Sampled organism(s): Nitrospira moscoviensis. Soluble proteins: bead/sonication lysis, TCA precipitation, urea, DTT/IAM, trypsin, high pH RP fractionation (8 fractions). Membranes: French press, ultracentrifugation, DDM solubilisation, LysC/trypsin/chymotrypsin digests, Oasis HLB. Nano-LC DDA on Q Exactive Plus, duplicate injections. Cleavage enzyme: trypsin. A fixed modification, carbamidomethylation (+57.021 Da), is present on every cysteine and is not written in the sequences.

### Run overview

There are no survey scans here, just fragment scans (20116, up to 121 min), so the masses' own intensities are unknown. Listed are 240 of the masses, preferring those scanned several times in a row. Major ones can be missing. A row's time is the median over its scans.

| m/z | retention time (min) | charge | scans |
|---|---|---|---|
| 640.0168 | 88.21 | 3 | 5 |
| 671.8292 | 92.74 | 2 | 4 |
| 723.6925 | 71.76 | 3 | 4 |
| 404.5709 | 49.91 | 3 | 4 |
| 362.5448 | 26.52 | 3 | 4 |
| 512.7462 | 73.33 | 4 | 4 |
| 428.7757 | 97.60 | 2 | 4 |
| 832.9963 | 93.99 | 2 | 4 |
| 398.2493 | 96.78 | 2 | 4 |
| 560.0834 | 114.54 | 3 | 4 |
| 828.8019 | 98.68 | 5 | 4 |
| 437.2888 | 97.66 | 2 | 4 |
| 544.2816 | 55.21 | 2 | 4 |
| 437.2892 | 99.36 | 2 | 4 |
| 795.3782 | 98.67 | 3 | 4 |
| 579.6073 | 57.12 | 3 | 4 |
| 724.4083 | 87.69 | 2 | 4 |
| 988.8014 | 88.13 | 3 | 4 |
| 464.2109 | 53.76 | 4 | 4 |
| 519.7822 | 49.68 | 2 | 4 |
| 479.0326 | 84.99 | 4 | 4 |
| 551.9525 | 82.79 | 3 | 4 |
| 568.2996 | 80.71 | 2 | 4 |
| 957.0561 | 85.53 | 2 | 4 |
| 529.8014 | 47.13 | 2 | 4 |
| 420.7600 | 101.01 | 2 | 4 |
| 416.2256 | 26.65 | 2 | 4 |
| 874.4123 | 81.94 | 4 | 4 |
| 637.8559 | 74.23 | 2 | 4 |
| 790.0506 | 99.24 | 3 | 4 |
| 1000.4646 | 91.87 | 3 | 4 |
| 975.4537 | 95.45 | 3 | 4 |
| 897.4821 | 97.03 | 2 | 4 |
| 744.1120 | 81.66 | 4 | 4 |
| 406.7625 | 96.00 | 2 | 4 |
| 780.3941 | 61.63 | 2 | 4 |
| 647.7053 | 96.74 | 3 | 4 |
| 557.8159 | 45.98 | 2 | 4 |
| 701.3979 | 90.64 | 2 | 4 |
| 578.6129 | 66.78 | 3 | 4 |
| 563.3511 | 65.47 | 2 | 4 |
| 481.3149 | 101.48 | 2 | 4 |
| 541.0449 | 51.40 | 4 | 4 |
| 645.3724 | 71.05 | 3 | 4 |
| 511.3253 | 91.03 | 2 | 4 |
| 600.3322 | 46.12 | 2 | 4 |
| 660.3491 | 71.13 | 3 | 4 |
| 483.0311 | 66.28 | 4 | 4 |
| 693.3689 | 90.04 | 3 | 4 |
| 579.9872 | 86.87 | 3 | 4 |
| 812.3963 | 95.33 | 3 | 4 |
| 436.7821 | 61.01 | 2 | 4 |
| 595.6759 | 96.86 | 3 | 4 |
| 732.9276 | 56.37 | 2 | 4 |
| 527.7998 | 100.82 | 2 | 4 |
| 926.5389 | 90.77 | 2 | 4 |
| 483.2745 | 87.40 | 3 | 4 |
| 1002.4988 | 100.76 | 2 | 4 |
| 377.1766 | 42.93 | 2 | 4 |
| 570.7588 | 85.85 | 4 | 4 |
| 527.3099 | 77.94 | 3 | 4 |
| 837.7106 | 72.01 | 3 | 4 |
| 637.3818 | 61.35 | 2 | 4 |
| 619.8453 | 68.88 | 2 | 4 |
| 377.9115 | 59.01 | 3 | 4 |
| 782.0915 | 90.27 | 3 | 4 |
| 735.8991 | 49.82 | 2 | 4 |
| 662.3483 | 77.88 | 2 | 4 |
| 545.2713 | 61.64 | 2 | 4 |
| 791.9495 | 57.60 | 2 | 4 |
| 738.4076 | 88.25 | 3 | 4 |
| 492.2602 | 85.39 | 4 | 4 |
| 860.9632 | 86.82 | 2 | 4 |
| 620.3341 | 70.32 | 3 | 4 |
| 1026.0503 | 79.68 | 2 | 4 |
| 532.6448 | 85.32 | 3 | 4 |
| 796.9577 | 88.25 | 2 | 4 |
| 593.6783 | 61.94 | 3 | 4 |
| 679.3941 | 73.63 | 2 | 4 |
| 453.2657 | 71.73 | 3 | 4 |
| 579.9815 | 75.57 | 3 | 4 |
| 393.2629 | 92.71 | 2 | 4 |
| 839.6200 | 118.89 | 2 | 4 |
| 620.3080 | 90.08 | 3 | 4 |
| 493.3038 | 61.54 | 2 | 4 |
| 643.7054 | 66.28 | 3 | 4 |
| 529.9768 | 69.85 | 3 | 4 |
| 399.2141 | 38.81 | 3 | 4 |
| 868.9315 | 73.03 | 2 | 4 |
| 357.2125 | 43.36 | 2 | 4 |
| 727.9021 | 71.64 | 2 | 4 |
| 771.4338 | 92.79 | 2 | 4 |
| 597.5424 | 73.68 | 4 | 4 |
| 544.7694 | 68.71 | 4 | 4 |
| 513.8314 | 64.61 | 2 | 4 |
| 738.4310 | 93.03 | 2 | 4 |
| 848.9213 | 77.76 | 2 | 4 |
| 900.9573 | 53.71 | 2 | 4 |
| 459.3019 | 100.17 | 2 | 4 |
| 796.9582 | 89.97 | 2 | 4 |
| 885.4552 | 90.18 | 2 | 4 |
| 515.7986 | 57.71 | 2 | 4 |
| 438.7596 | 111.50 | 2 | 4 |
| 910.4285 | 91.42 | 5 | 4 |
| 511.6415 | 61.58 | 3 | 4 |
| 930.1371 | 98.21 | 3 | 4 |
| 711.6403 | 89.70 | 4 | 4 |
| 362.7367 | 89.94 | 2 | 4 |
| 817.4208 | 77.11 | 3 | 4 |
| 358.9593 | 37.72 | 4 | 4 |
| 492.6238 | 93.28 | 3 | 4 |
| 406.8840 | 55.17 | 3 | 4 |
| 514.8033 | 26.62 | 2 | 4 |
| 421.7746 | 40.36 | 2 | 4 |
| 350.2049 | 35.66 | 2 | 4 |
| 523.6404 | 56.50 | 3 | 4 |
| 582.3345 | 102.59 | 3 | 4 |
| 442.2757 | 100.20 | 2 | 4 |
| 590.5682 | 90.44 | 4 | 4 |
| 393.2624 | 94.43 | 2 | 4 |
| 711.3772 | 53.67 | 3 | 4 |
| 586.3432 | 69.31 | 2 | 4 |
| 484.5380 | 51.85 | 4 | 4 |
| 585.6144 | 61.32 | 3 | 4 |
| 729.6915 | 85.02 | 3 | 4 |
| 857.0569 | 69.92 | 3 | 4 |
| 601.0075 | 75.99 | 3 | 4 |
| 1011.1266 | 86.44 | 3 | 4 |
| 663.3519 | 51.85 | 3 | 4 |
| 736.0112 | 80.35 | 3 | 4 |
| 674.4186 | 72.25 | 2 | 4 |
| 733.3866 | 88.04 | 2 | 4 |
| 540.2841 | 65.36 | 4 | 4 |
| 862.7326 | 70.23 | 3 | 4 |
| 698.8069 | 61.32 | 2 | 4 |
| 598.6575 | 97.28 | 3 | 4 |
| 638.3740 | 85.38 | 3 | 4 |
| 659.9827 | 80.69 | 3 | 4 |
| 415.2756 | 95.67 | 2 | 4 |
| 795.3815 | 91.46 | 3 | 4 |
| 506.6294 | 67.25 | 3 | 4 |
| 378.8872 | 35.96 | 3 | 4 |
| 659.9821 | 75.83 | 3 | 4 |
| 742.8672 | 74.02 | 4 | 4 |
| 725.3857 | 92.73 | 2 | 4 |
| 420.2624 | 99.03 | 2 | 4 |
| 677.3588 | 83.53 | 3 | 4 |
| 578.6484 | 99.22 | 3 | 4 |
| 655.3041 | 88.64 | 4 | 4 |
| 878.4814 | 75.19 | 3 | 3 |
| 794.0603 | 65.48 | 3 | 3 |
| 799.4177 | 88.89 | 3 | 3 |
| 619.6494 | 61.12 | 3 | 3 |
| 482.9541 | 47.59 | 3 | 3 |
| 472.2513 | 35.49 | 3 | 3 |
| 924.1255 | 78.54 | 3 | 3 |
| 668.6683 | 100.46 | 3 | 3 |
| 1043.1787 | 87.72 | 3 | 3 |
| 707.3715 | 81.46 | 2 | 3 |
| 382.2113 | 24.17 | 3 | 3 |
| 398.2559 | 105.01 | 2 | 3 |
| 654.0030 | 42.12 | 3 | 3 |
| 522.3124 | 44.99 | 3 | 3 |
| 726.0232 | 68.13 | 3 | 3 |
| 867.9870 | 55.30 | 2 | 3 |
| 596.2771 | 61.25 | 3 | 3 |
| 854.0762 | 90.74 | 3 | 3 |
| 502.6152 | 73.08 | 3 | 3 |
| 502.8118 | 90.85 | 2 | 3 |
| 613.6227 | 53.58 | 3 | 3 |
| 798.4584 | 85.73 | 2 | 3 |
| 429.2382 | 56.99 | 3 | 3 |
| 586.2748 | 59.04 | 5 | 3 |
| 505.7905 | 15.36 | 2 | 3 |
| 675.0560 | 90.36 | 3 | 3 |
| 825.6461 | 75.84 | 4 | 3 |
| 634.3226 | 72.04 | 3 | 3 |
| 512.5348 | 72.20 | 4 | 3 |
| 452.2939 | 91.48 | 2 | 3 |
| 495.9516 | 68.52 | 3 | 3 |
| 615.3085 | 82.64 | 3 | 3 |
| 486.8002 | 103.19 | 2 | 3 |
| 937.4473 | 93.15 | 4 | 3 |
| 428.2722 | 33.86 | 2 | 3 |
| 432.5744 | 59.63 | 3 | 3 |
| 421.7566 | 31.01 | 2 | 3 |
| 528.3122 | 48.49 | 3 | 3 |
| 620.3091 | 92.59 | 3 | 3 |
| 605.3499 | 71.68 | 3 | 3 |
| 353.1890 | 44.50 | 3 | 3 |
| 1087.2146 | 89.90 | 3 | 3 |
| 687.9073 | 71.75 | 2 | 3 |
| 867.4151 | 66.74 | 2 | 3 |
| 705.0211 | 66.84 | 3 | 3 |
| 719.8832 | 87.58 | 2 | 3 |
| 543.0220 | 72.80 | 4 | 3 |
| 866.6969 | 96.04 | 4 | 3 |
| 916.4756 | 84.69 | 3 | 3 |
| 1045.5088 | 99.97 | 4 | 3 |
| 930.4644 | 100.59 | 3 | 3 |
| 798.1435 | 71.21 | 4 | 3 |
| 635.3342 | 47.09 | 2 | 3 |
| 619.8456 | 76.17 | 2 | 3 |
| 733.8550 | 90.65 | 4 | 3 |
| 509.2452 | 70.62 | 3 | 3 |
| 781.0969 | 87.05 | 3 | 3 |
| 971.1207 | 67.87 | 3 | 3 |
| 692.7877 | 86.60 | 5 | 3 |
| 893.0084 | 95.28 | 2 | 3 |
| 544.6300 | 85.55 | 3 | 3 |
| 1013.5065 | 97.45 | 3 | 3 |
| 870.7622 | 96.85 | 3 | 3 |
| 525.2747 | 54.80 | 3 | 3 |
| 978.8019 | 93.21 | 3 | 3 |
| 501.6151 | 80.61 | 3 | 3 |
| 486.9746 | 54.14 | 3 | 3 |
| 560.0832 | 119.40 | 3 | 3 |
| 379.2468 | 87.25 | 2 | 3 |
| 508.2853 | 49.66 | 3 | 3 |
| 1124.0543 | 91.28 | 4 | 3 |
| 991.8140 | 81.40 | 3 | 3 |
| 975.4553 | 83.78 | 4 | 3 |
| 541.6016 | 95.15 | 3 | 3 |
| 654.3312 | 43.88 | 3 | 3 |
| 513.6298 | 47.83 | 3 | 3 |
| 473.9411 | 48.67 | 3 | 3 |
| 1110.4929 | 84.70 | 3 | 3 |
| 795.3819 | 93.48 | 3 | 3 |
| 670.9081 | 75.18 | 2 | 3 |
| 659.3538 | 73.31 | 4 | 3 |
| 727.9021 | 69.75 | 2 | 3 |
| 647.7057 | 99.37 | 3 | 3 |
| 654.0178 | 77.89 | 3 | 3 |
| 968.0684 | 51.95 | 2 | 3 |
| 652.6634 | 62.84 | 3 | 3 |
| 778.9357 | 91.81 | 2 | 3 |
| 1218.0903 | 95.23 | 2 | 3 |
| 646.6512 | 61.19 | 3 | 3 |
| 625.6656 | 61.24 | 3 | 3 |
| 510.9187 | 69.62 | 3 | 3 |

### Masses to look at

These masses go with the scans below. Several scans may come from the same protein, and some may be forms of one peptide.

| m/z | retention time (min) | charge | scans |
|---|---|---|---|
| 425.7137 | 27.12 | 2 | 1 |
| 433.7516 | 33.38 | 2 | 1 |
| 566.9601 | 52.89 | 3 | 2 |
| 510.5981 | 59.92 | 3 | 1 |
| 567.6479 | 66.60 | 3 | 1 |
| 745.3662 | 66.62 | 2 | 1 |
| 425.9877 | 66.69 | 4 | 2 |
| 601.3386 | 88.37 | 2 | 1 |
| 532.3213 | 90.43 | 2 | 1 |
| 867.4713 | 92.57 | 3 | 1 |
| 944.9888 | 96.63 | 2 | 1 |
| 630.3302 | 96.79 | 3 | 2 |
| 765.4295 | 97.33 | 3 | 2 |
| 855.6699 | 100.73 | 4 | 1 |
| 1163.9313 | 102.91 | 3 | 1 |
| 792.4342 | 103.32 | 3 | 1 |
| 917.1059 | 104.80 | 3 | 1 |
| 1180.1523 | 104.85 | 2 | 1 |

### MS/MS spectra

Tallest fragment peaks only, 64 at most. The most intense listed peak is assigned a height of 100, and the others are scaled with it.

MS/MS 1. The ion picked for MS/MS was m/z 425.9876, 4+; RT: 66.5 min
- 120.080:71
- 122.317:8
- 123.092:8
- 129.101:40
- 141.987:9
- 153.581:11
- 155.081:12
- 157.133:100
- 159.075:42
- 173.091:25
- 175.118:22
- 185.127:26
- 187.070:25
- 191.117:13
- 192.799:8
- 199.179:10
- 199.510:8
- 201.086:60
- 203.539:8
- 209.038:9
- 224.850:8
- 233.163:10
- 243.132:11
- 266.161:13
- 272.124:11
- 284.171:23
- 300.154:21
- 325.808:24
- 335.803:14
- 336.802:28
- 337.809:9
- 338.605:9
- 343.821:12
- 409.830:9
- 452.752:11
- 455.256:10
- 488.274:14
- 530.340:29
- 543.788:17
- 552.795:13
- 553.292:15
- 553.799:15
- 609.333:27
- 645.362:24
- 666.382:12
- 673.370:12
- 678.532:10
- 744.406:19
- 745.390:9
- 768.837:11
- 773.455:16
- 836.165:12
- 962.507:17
Proposed sequence: AIDALIEAMKDGAVKR
How sure: 0.99
Assignments: a2 157.133 | y1 175.118 | b2 185.127 | b3 300.154 | y8++ 452.752 | y9++ 488.274 | y5 530.340 | y10-H2O++ 543.788 | y10++ 552.795 | y10++ M+1 553.292 | y10++ M+2 553.799 | y11++ 609.333 | y6 645.362 | y7 773.455

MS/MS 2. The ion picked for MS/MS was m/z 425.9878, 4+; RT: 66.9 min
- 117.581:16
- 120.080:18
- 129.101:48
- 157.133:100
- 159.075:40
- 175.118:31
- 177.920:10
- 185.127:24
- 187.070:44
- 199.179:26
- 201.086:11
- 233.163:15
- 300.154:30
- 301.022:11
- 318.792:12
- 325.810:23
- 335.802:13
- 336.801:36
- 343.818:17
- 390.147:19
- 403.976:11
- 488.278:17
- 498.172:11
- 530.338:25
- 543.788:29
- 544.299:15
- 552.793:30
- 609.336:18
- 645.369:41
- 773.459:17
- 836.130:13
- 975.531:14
The same precursor as scan 1 and at about the same time. Recurring here: scan 1's b3, y1, y5, y6, y7, y9++, y10++ and y11++.
Proposed sequence: AIDALIEAMKDGAVKR
How sure: 0.99
Assignments: a2 157.133 | internal DA-CO 159.075 | y1 175.118 | b2 185.127 | internal DA 187.070 | internal EA 201.086 | b3 300.154 | y9++ 488.278 | y5 530.338 | y10-H2O++ 543.788 | y10++ 552.793 | y11++ 609.336 | y6 645.369 | y7 773.459 | y9 975.531

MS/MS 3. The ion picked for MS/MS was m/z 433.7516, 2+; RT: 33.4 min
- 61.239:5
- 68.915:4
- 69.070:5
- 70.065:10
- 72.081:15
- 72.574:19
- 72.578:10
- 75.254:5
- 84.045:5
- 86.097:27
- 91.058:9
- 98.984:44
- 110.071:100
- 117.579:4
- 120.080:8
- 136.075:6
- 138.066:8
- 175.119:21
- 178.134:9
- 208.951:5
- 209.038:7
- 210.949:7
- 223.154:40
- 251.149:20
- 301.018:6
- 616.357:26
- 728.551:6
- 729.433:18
Proposed sequence: HLAALWR
How sure: 0.90
Assignments: immonium L/I 86.097 | immonium H 110.071 | y1 175.119 | a2 223.154 | b2 251.149 | y5 616.357 | y6 729.433

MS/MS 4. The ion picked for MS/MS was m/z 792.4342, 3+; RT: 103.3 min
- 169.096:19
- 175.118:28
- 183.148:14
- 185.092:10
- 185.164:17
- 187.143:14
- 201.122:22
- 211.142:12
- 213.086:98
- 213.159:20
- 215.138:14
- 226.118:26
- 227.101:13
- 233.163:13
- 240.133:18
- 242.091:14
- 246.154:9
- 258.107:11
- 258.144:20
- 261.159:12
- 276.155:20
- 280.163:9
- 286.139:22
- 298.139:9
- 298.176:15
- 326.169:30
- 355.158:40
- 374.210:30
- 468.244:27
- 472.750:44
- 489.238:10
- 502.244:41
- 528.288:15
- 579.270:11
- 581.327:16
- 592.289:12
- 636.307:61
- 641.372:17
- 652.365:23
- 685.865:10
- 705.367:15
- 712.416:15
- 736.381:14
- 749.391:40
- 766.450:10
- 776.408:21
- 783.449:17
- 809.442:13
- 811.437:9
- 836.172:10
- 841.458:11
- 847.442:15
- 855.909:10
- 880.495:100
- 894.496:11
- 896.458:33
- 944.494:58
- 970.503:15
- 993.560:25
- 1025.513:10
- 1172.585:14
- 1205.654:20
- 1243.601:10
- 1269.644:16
Proposed sequence: VLEPQELLALPDLPAALM[Oxidation]QAAR
How sure: 0.99
Assignments: y1 175.118 | a2 185.164 | b2 213.159 | internal PAA 240.133 | y2 246.154 | internal LPD 326.169 | internal EPQ 355.158 | internal LEPQ 468.244 | y9++ 472.750 | y5-CH4SO 528.288 | internal PQELL 581.327 | y5 592.289 | y6-CH4SO 641.372 | internal PQELLA 652.365 | y6 705.367 | y7 776.408 | y8-CH4SO 783.449 | b7 809.442 | y8 847.442 | y9-CH4SO 880.495 | y9 944.494 | b9 993.560 | y12-CH4SO 1205.654 | y12 1269.644

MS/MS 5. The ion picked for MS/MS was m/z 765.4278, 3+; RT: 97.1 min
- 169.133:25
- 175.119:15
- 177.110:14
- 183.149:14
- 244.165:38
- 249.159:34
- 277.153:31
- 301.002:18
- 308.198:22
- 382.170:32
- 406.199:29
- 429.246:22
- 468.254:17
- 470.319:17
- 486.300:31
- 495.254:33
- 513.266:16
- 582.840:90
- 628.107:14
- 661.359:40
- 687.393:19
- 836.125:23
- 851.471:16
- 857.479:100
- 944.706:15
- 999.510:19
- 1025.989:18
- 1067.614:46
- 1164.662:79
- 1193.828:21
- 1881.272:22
Proposed sequence: YLEVLPGSASLPPLPVGSTLAGR
How sure: 0.90
Assignments: y1 175.119 | a2 249.159 | b2 277.153 | b3 406.199 | y9++ 429.246 | internal PGSASL 513.266 | y12++ 582.840 | y7 661.359 | y9 857.479 | b10-H2O 999.510 | y11 1067.614 | y12 1164.662

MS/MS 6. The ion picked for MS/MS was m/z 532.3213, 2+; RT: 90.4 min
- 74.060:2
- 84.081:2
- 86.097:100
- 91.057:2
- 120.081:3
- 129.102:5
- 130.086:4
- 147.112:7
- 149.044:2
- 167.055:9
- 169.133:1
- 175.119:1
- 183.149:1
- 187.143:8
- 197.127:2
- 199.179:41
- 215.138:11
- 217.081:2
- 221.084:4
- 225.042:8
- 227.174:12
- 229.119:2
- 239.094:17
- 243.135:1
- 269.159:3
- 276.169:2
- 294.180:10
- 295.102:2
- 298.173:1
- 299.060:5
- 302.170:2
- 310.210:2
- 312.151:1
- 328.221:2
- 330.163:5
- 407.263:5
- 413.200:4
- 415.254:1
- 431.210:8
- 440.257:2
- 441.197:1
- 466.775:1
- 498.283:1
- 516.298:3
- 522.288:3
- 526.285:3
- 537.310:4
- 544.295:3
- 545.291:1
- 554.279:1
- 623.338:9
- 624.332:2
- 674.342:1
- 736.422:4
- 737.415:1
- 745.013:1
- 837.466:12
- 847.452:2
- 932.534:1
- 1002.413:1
Proposed sequence: LLTLTDIFK
How sure: 0.99
Assignments: immonium T 74.060 | immonium K-NH3 84.081 | immonium L/I 86.097 | immonium F 120.081 | y1-H2O 129.102 | y1-NH3 130.086 | y1 147.112 | internal LT-CO 187.143 | internal LT-H2O 197.127 | a2 199.179 | internal LT 215.138 | internal TD 217.081 | b2 227.174 | internal DI 229.119 | y2-H2O 276.169 | y2 294.180 | b3-H2O 310.210 | internal LTD-H2O 312.151 | b3 328.221 | internal LTD 330.163 | y3 407.263 | internal TLTD 431.210 | y8-H2O++ 466.775 | y4 522.288 | y5 623.338 | y6 736.422 | y7 837.466 | y8-H2O 932.534

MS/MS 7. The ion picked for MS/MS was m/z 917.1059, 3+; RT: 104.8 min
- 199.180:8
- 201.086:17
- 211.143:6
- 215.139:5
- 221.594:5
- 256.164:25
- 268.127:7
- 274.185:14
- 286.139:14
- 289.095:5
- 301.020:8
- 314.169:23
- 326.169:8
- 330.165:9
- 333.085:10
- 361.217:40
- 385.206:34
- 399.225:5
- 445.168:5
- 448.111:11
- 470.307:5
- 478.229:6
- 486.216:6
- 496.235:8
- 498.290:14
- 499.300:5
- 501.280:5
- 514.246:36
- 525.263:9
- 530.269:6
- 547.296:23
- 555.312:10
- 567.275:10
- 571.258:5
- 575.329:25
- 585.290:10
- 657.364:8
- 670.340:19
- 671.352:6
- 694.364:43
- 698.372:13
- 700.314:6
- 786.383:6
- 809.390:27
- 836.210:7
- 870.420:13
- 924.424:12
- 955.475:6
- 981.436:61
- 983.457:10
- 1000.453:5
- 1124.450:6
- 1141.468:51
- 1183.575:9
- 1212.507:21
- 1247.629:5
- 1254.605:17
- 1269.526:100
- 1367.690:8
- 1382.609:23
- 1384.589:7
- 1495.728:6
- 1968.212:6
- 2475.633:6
Proposed sequence: ALAELGDPSTLDALIGACGDDFWSVR
How sure: 0.99
Assignments: internal AE 201.086 | internal TL 215.139 | b3 256.164 | y2 274.185 | internal LGD 286.139 | internal GAC 289.095 | internal LAE 314.169 | internal TLD 330.165 | internal CGD 333.085 | y3 361.217 | b4 385.206 | internal PSTL 399.225 | internal CGDD 448.111 | b5 498.290 | internal PSTLD 514.246 | y4-NH3 530.269 | y4 547.296 | b6 555.312 | b7 670.340 | y5 694.364 | y6 809.390 | y7 924.424 | b10 955.475 | y8 981.436 | y18-NH3++ 983.457 | y9-NH3 1124.450 | y9 1141.468 | b12 1183.575 | y10 1212.507 | b13 1254.605 | y11 1269.526 | b14 1367.690 | y12 1382.609

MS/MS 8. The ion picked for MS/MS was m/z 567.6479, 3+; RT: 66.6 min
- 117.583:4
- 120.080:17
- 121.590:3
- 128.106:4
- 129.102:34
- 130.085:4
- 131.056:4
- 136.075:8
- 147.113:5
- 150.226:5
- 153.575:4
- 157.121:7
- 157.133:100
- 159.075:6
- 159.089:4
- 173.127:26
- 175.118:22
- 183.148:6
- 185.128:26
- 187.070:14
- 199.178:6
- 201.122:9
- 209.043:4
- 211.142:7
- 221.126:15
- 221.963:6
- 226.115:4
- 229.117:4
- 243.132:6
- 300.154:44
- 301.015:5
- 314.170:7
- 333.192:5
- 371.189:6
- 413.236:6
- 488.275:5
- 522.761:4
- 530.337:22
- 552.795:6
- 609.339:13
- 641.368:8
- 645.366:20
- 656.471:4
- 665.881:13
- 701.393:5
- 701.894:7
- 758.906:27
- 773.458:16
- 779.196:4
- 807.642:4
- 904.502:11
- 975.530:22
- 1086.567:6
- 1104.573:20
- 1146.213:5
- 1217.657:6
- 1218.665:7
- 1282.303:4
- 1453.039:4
Same neutral mass as scan 2, in a different charge state and at about the same time. The peaks in common include scan 2's y1, y5, y6, y7, y9, y9++, y10++ and y11++.
Proposed sequence: AIDALIEAMKDGAVKR
How sure: 0.99
Assignments: a2 157.133 | internal DA-CO 159.075 | y1 175.118 | b2 185.128 | internal DA 187.070 | internal ID-CO 201.122 | internal ID 229.117 | internal IE 243.132 | b3 300.154 | internal IEA 314.170 | b4 371.189 | internal IDAL 413.236 | y9++ 488.275 | y5 530.337 | y10++ 552.795 | y11++ 609.339 | y6 645.366 | y12++ 665.881 | y13++ 701.393 | y13++ M+1 701.894 | y14++ 758.906 | y7 773.458 | y8 904.502 | y9 975.530 | y10-H2O 1086.567 | y10 1104.573 | y11 1217.657 | y11 M+1 1218.665

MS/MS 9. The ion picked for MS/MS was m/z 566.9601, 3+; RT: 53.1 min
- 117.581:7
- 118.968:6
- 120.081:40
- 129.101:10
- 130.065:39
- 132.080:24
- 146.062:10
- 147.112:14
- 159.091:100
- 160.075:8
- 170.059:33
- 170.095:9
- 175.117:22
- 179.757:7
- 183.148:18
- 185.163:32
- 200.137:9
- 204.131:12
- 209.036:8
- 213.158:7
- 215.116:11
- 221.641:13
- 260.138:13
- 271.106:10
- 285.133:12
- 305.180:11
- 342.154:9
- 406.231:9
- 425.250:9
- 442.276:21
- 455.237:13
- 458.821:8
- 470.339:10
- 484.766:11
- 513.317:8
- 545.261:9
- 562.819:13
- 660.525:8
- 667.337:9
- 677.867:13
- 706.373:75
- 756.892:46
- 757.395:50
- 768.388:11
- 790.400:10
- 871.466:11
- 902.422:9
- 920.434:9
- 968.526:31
Proposed sequence: WTGTERPPGGFAPLGR
How sure: 0.99
Assignments: immonium F 120.081 | immonium W 159.091 | y1 175.117 | y2-NH3 215.116 | y4++ 221.641 | a2 260.138 | y4-NH3 425.250 | y4 442.276 | y10++ 484.766 | y5 513.317 | y11++ 562.819 | y13++ 677.867 | y14++ 706.373 | y15++ 756.892 | y8-NH3 757.395 | y9 871.466 | y10 968.526

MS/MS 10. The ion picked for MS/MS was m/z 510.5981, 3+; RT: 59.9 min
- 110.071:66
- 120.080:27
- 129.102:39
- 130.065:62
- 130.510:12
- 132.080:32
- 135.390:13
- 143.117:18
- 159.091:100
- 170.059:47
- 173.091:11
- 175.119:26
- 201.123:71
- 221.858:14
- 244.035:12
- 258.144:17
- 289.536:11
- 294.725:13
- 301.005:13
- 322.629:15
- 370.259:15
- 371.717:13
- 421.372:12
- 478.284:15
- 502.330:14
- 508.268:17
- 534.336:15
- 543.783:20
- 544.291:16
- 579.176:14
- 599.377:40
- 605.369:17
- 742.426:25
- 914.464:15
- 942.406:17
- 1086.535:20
Proposed sequence: WSGIATGDHALFVR
How sure: 0.90
Assignments: immonium H 110.071 | immonium F 120.080 | immonium W 159.091 | y1 175.119 | internal SGI 258.144 | y6++ 371.717 | y9++ 508.268 | y4 534.336 | y10++ 543.783 | y5 605.369 | y6 742.426 | y8 914.464

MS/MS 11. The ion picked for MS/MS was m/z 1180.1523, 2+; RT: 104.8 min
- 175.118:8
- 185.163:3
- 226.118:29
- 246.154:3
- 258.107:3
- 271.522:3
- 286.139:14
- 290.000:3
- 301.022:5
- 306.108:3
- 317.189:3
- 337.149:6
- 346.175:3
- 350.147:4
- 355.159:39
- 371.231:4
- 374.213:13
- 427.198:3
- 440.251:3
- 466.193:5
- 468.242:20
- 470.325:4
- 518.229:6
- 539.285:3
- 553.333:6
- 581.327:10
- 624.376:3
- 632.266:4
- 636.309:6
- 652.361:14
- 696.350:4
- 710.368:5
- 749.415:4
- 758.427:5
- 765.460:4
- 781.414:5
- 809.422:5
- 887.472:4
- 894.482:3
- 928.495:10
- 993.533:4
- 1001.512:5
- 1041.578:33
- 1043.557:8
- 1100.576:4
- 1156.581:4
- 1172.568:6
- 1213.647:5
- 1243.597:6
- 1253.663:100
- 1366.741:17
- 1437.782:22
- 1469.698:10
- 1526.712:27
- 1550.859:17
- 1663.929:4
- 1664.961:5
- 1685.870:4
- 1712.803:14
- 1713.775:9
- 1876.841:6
Compared with scan 4, this peptide measures about 15.99 Da lighter. Recurring here: that scan's y1 and y2. Shifted by that mass: scan 4's y9 to 928.495, y12 to 1253.663.
Proposed sequence: VLEPQELLALPDLPAALMQAAR
How sure: 0.90
Assignments: y1 175.118 | a2 185.163 | y2 246.154 | y3 317.189 | internal EPQ-H2O 337.149 | internal EPQ 355.159 | internal LEPQ 468.242 | internal PQELL 581.327 | internal PQELLA 652.361 | b6 696.350 | y9 928.495 | y10 1041.578 | y12 1253.663 | y13 1366.741 | y14 1437.782 | y15 1550.859 | y16 1663.929
Apparently also in the isolation window: LGDISYWGPEAEFFIFDQAR, charge 2, m/z 1181.05; its peaks: b3 286.139 | y3 374.213 | y9 1172.568 | y10 1243.597 | y12 1469.698 | y13 1526.712

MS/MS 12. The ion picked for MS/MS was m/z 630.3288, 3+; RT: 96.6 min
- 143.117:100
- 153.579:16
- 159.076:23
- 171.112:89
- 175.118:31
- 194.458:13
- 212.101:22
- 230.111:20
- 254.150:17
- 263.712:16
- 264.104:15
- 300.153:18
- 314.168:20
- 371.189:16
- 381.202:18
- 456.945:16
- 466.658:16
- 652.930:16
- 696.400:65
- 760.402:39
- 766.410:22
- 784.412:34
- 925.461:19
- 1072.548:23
Proposed sequence: AVEALVGLFNDPIM[Oxidation]EVR
How sure: 0.90
Assignments: a2 143.117 | b2 171.112 | y1 175.118 | b3 300.153 | internal EAL 314.168 | b4 371.189 | y6-CH4SO 696.400 | y6 760.402 | y8-CH4SO 925.461

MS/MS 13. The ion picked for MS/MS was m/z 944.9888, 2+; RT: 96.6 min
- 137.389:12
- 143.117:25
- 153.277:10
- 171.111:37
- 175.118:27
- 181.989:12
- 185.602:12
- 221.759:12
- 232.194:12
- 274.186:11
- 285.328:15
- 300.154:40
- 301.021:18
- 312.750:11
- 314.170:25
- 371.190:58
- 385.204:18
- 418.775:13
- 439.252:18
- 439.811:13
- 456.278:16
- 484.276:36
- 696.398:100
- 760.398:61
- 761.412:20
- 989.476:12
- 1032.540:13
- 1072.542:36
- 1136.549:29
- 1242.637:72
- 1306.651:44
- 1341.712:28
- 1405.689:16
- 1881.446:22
Same neutral mass as scan 12, at another charge and at about the same time. Recurring here: scan 12's b2, b3, b4, y1 and y6.
Proposed sequence: AVEALVGLFNDPIM[Oxidation]EVR
How sure: 0.99
Assignments: a2 143.117 | b2 171.111 | y1 175.118 | y2 274.186 | b3 300.154 | internal EAL 314.170 | b4 371.190 | a5 456.278 | b5 484.276 | y6-CH4SO 696.398 | y6 760.398 | y8 989.476 | y9-CH4SO 1072.542 | y9 1136.549 | y11-CH4SO 1242.637 | y11 1306.651 | y12-CH4SO 1341.712 | y12 1405.689

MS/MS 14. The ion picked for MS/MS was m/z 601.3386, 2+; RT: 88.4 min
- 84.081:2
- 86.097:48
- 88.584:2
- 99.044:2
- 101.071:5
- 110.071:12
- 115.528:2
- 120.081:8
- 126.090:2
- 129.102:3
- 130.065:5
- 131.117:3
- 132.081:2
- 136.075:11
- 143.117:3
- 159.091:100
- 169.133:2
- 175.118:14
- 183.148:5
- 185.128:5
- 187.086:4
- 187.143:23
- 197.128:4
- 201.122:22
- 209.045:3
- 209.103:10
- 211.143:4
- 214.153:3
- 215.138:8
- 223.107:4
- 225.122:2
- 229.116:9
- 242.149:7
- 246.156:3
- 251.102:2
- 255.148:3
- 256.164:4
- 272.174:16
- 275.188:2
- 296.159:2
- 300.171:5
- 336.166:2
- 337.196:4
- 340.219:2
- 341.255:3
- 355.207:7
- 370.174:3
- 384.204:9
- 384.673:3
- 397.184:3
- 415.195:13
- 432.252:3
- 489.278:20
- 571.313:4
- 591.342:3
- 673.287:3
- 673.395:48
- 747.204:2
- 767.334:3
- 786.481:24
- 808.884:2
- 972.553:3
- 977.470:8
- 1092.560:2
Proposed sequence: DLWIALGSVAR with an M+1 precursor
How sure: 0.85
Lower-ranked matches: something unlisted, probability 0.15
Assignments: immonium L/I 86.097 | immonium W 159.091 | y1 175.118 | internal IA 185.128 | a2 201.122 | b2 229.116 | internal ALG 242.149 | y2 246.156 | internal LW-CO 272.174 | internal LW 300.171 | y7++ 337.196 | b3-H2O 397.184 | b3 415.195 | y4 432.252 | y5 489.278 | y7 673.395 | y8 786.481 | y9 972.553

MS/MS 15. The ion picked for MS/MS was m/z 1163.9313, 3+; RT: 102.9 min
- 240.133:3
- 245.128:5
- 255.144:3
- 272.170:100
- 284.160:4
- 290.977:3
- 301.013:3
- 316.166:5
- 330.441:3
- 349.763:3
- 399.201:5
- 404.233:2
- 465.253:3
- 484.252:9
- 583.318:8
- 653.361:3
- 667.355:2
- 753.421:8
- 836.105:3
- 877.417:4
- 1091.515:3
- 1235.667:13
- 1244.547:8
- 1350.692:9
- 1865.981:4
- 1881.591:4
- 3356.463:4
Proposed sequence: TTVFNALTGGGALAANYPFATVDPNTGIAVVPDPR with an M+2 precursor
How sure: 0.50
Lower-ranked matches: TTVFN[Deamidated]ALTGGGALAANYPFATVDPNTGIAVVPDPR with an M+1 precursor, probability 0.05; something unlisted, probability 0.45
Assignments under the best match: internal PF 245.128 | y2-NH3 255.144 | y2 272.170 | b3-H2O 284.160 | internal PFA 316.166 | y4 484.252 | y5 583.318 | y7 753.421 | y12 1235.667 | y13 1350.692 | y18 1865.981

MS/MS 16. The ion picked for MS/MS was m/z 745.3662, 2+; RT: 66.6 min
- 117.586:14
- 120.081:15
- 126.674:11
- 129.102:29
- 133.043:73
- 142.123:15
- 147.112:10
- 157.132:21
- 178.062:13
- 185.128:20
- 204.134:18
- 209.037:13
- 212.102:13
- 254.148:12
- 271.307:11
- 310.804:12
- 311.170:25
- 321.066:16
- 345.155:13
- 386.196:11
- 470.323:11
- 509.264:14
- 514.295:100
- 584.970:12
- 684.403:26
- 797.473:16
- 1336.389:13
Proposed sequence: ALCCGMIGLPNVGK
How sure: 0.99
Assignments: y1-H2O 129.102 | immonium C(cam) 133.043 | y1 147.112 | a2 157.132 | b2 185.128 | y2 204.134 | internal PN 212.102 | internal PNV 311.170 | internal CC 321.066 | b3 345.155 | y5 514.295 | y7 684.403 | y8 797.473

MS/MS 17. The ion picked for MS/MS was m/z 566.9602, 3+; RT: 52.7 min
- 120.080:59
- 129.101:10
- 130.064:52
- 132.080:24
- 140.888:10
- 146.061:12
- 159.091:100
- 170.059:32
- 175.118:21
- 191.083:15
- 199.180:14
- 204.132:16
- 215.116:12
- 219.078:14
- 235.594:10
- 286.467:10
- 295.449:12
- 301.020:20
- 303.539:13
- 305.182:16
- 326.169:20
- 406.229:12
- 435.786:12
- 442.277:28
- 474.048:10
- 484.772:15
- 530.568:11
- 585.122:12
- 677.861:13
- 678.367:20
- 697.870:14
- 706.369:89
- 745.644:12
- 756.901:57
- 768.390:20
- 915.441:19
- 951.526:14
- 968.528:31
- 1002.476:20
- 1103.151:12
The same precursor as scan 9 and at about the same time. Shared peaks include scan 9's y1, y4, y10, y10++, y13++, y14++ and y15++.
Proposed sequence: WTGTERPPGGFAPLGR
How sure: 0.90
Assignments: immonium F 120.080 | immonium W 159.091 | y1 175.118 | y2-NH3 215.116 | y4 442.277 | y10++ 484.772 | y13++ 677.861 | y13++ M+1 678.367 | y14-NH3++ 697.870 | y14++ 706.369 | y15++ 756.901 | y10 968.528

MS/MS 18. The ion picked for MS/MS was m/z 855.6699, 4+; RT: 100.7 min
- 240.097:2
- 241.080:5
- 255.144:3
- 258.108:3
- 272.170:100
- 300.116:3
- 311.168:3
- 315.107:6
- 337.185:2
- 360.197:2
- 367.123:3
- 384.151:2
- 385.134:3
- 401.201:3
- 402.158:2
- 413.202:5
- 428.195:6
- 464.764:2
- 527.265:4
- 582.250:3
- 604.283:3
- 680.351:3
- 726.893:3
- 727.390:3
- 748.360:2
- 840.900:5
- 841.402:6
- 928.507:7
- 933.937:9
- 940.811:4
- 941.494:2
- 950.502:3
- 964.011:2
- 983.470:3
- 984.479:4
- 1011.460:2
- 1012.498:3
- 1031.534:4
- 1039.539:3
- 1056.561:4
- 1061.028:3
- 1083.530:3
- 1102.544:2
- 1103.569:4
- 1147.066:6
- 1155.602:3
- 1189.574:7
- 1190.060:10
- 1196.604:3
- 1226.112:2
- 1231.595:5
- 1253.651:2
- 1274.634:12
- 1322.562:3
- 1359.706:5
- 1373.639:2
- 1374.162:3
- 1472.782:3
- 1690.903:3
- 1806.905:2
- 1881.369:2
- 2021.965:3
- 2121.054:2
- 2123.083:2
Proposed sequence: QEGSPTPGCIVSEDAFIKEAAATALGQFRDPR with an M+1 precursor
How sure: 0.60
Lower-ranked matches: something unlisted, probability 0.40
Assignments: b2-H2O 240.097 | b2-NH3 241.080 | y2-NH3 255.144 | b2 258.108 | y2 272.170 | internal PGC 315.107 | b4-H2O 384.151 | b4-NH3 385.134 | y6-NH3++ 401.201 | b4 402.158 | internal PGCI 428.195 | b6-H2O 582.250 | y20++ 1103.569 | y21++ 1147.066 | y22++ 1196.604

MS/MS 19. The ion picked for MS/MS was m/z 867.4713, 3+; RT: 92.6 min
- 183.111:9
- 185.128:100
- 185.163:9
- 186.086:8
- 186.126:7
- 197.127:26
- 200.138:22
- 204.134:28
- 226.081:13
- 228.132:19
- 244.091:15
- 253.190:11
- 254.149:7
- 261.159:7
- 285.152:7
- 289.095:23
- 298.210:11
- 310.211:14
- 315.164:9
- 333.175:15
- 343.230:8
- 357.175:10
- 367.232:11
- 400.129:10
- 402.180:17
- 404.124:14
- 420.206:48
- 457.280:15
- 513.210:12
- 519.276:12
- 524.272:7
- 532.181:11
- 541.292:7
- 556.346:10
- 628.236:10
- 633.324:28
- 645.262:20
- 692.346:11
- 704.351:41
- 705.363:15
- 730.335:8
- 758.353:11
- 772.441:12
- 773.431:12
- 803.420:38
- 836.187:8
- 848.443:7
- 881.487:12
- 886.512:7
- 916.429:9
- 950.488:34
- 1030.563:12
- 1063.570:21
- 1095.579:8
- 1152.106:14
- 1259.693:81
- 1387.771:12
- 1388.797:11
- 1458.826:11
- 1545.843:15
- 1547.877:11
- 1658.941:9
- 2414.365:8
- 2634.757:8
Proposed sequence: ALLNECQLLSAKPVLFVANVSEGK
How sure: 0.99
Assignments: b2 185.128 | internal AN 186.086 | internal PV 197.127 | internal AK 200.138 | y2 204.134 | internal NE-H2O 226.081 | internal LN 228.132 | internal NE 244.091 | internal LF 261.159 | internal VAN 285.152 | internal CQ 289.095 | b3 298.210 | internal PVL 310.211 | y3-H2O 315.164 | y3 333.175 | internal LNE 357.175 | internal CQL 402.180 | internal NEC 404.124 | y4 420.206 | internal PVLF 457.280 | y5 519.276 | b5-NH3 524.272 | internal NECQ 532.181 | b5 541.292 | internal PVLFV 556.346 | y6 633.324 | y7 704.351 | y15++ 773.431 | y8 803.420 | y17++ 886.512 | y9 950.488 | y19++ 1030.563 | y10 1063.570 | y21++ 1152.106 | y12 1259.693 | y13 1387.771 | y14 1458.826 | y15 1545.843 | y16 1658.941

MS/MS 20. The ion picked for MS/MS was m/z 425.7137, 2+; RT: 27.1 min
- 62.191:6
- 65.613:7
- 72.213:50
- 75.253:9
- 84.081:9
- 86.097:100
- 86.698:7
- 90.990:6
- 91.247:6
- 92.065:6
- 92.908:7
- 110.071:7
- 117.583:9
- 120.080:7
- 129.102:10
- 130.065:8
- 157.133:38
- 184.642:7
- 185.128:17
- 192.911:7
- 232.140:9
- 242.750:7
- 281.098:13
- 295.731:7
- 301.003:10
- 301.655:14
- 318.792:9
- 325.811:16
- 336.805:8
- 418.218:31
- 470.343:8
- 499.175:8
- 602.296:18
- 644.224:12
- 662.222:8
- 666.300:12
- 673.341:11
Proposed sequence: LATM[Oxidation]WGR
How sure: 0.95
Assignments: immonium L/I 86.097 | a2 157.133 | b2 185.128 | y2 232.140 | y3 418.218 | y5 666.300 | y6-CH4SO 673.341

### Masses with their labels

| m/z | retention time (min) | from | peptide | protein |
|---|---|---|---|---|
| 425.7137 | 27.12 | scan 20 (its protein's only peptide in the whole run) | LATM[Oxidation]WGR | Heat shock protein, Hsp20 family (A0A0K2GI74) (rests on one peptide) |
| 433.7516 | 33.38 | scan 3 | HLAALWR | Uncharacterized protein (A0A0K2G8Z6) |
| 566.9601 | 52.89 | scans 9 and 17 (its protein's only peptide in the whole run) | WTGTERPPGGFAPLGR | Transporter (A0A0K2GAR2) (rests on one peptide) |
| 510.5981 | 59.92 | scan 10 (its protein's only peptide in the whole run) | WSGIATGDHALFVR | Glycosyl transferase, family 2 (A0A0K2GHR3) (rests on one peptide) |
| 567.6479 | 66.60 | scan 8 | AIDALIEAMKDGAVKR | HEAT repeat domain-containing protein (A0A0K2GJ22) |
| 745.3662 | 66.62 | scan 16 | ALCCGMIGLPNVGK | ychF |
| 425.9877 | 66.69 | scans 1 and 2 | AIDALIEAMKDGAVKR | HEAT repeat domain-containing protein (A0A0K2GJ22) |
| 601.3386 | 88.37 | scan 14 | DLWIALGSVAR with an M+1 precursor | - |
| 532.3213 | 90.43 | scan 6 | LLTLTDIFK | ychF |
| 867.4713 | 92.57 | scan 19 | ALLNECQLLSAKPVLFVANVSEGK | ychF |
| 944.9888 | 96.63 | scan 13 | AVEALVGLFNDPIM[Oxidation]EVR | HEAT repeat domain-containing protein (A0A0K2GJ22) |
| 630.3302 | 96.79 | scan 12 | AVEALVGLFNDPIM[Oxidation]EVR | HEAT repeat domain-containing protein (A0A0K2GJ22) |
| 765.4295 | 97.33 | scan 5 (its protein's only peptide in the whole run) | YLEVLPGSASLPPLPVGSTLAGR | Putative ABC transporter, periplasmic substrate-binding protein, MCE domain-containing (A0A0K2GB24) (rests on one peptide) |
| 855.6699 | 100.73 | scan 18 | QEGSPTPGCIVSEDAFIKEAAATALGQFRDPR with an M+1 precursor (uncertain) | HEAT repeat domain-containing protein (A0A0K2GJ22), if the peptide is right |
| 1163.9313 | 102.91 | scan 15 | TTVFNALTGGGALAANYPFATVDPNTGIAVVPDPR with an M+2 precursor (uncertain) | ychF, if the peptide is right |
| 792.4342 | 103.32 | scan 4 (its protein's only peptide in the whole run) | VLEPQELLALPDLPAALM[Oxidation]QAAR | Pyridoxamine 5'-phosphate oxidase N-terminal domain-containing protein (A0A0K2GBG9) (rests on one peptide) |
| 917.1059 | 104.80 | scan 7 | ALAELGDPSTLDALIGACGDDFWSVR | HEAT repeat domain-containing protein (A0A0K2GJ22) |
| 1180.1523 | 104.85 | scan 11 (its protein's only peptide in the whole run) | VLEPQELLALPDLPAALMQAAR | Pyridoxamine 5'-phosphate oxidase N-terminal domain-containing protein (A0A0K2GBG9) (rests on one peptide) |

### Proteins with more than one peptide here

- Scans 1, 2, 7, 8, 12 and 13: 3 peptides of HEAT repeat domain-containing protein (NITMOv2_4500, A0A0K2GJ22). These scans cover residues 26-51, 66-82 and 261-276 of its 454 residues. Scan 18 may belong here too.
- Scans 6, 16 and 19: 3 peptides of Ribosome-binding ATPase YchF (ychF, A0A0K2G823). These scans cover residues 2-15, 51-59 and 189-212 of its 363 residues. Scan 15 may belong here too.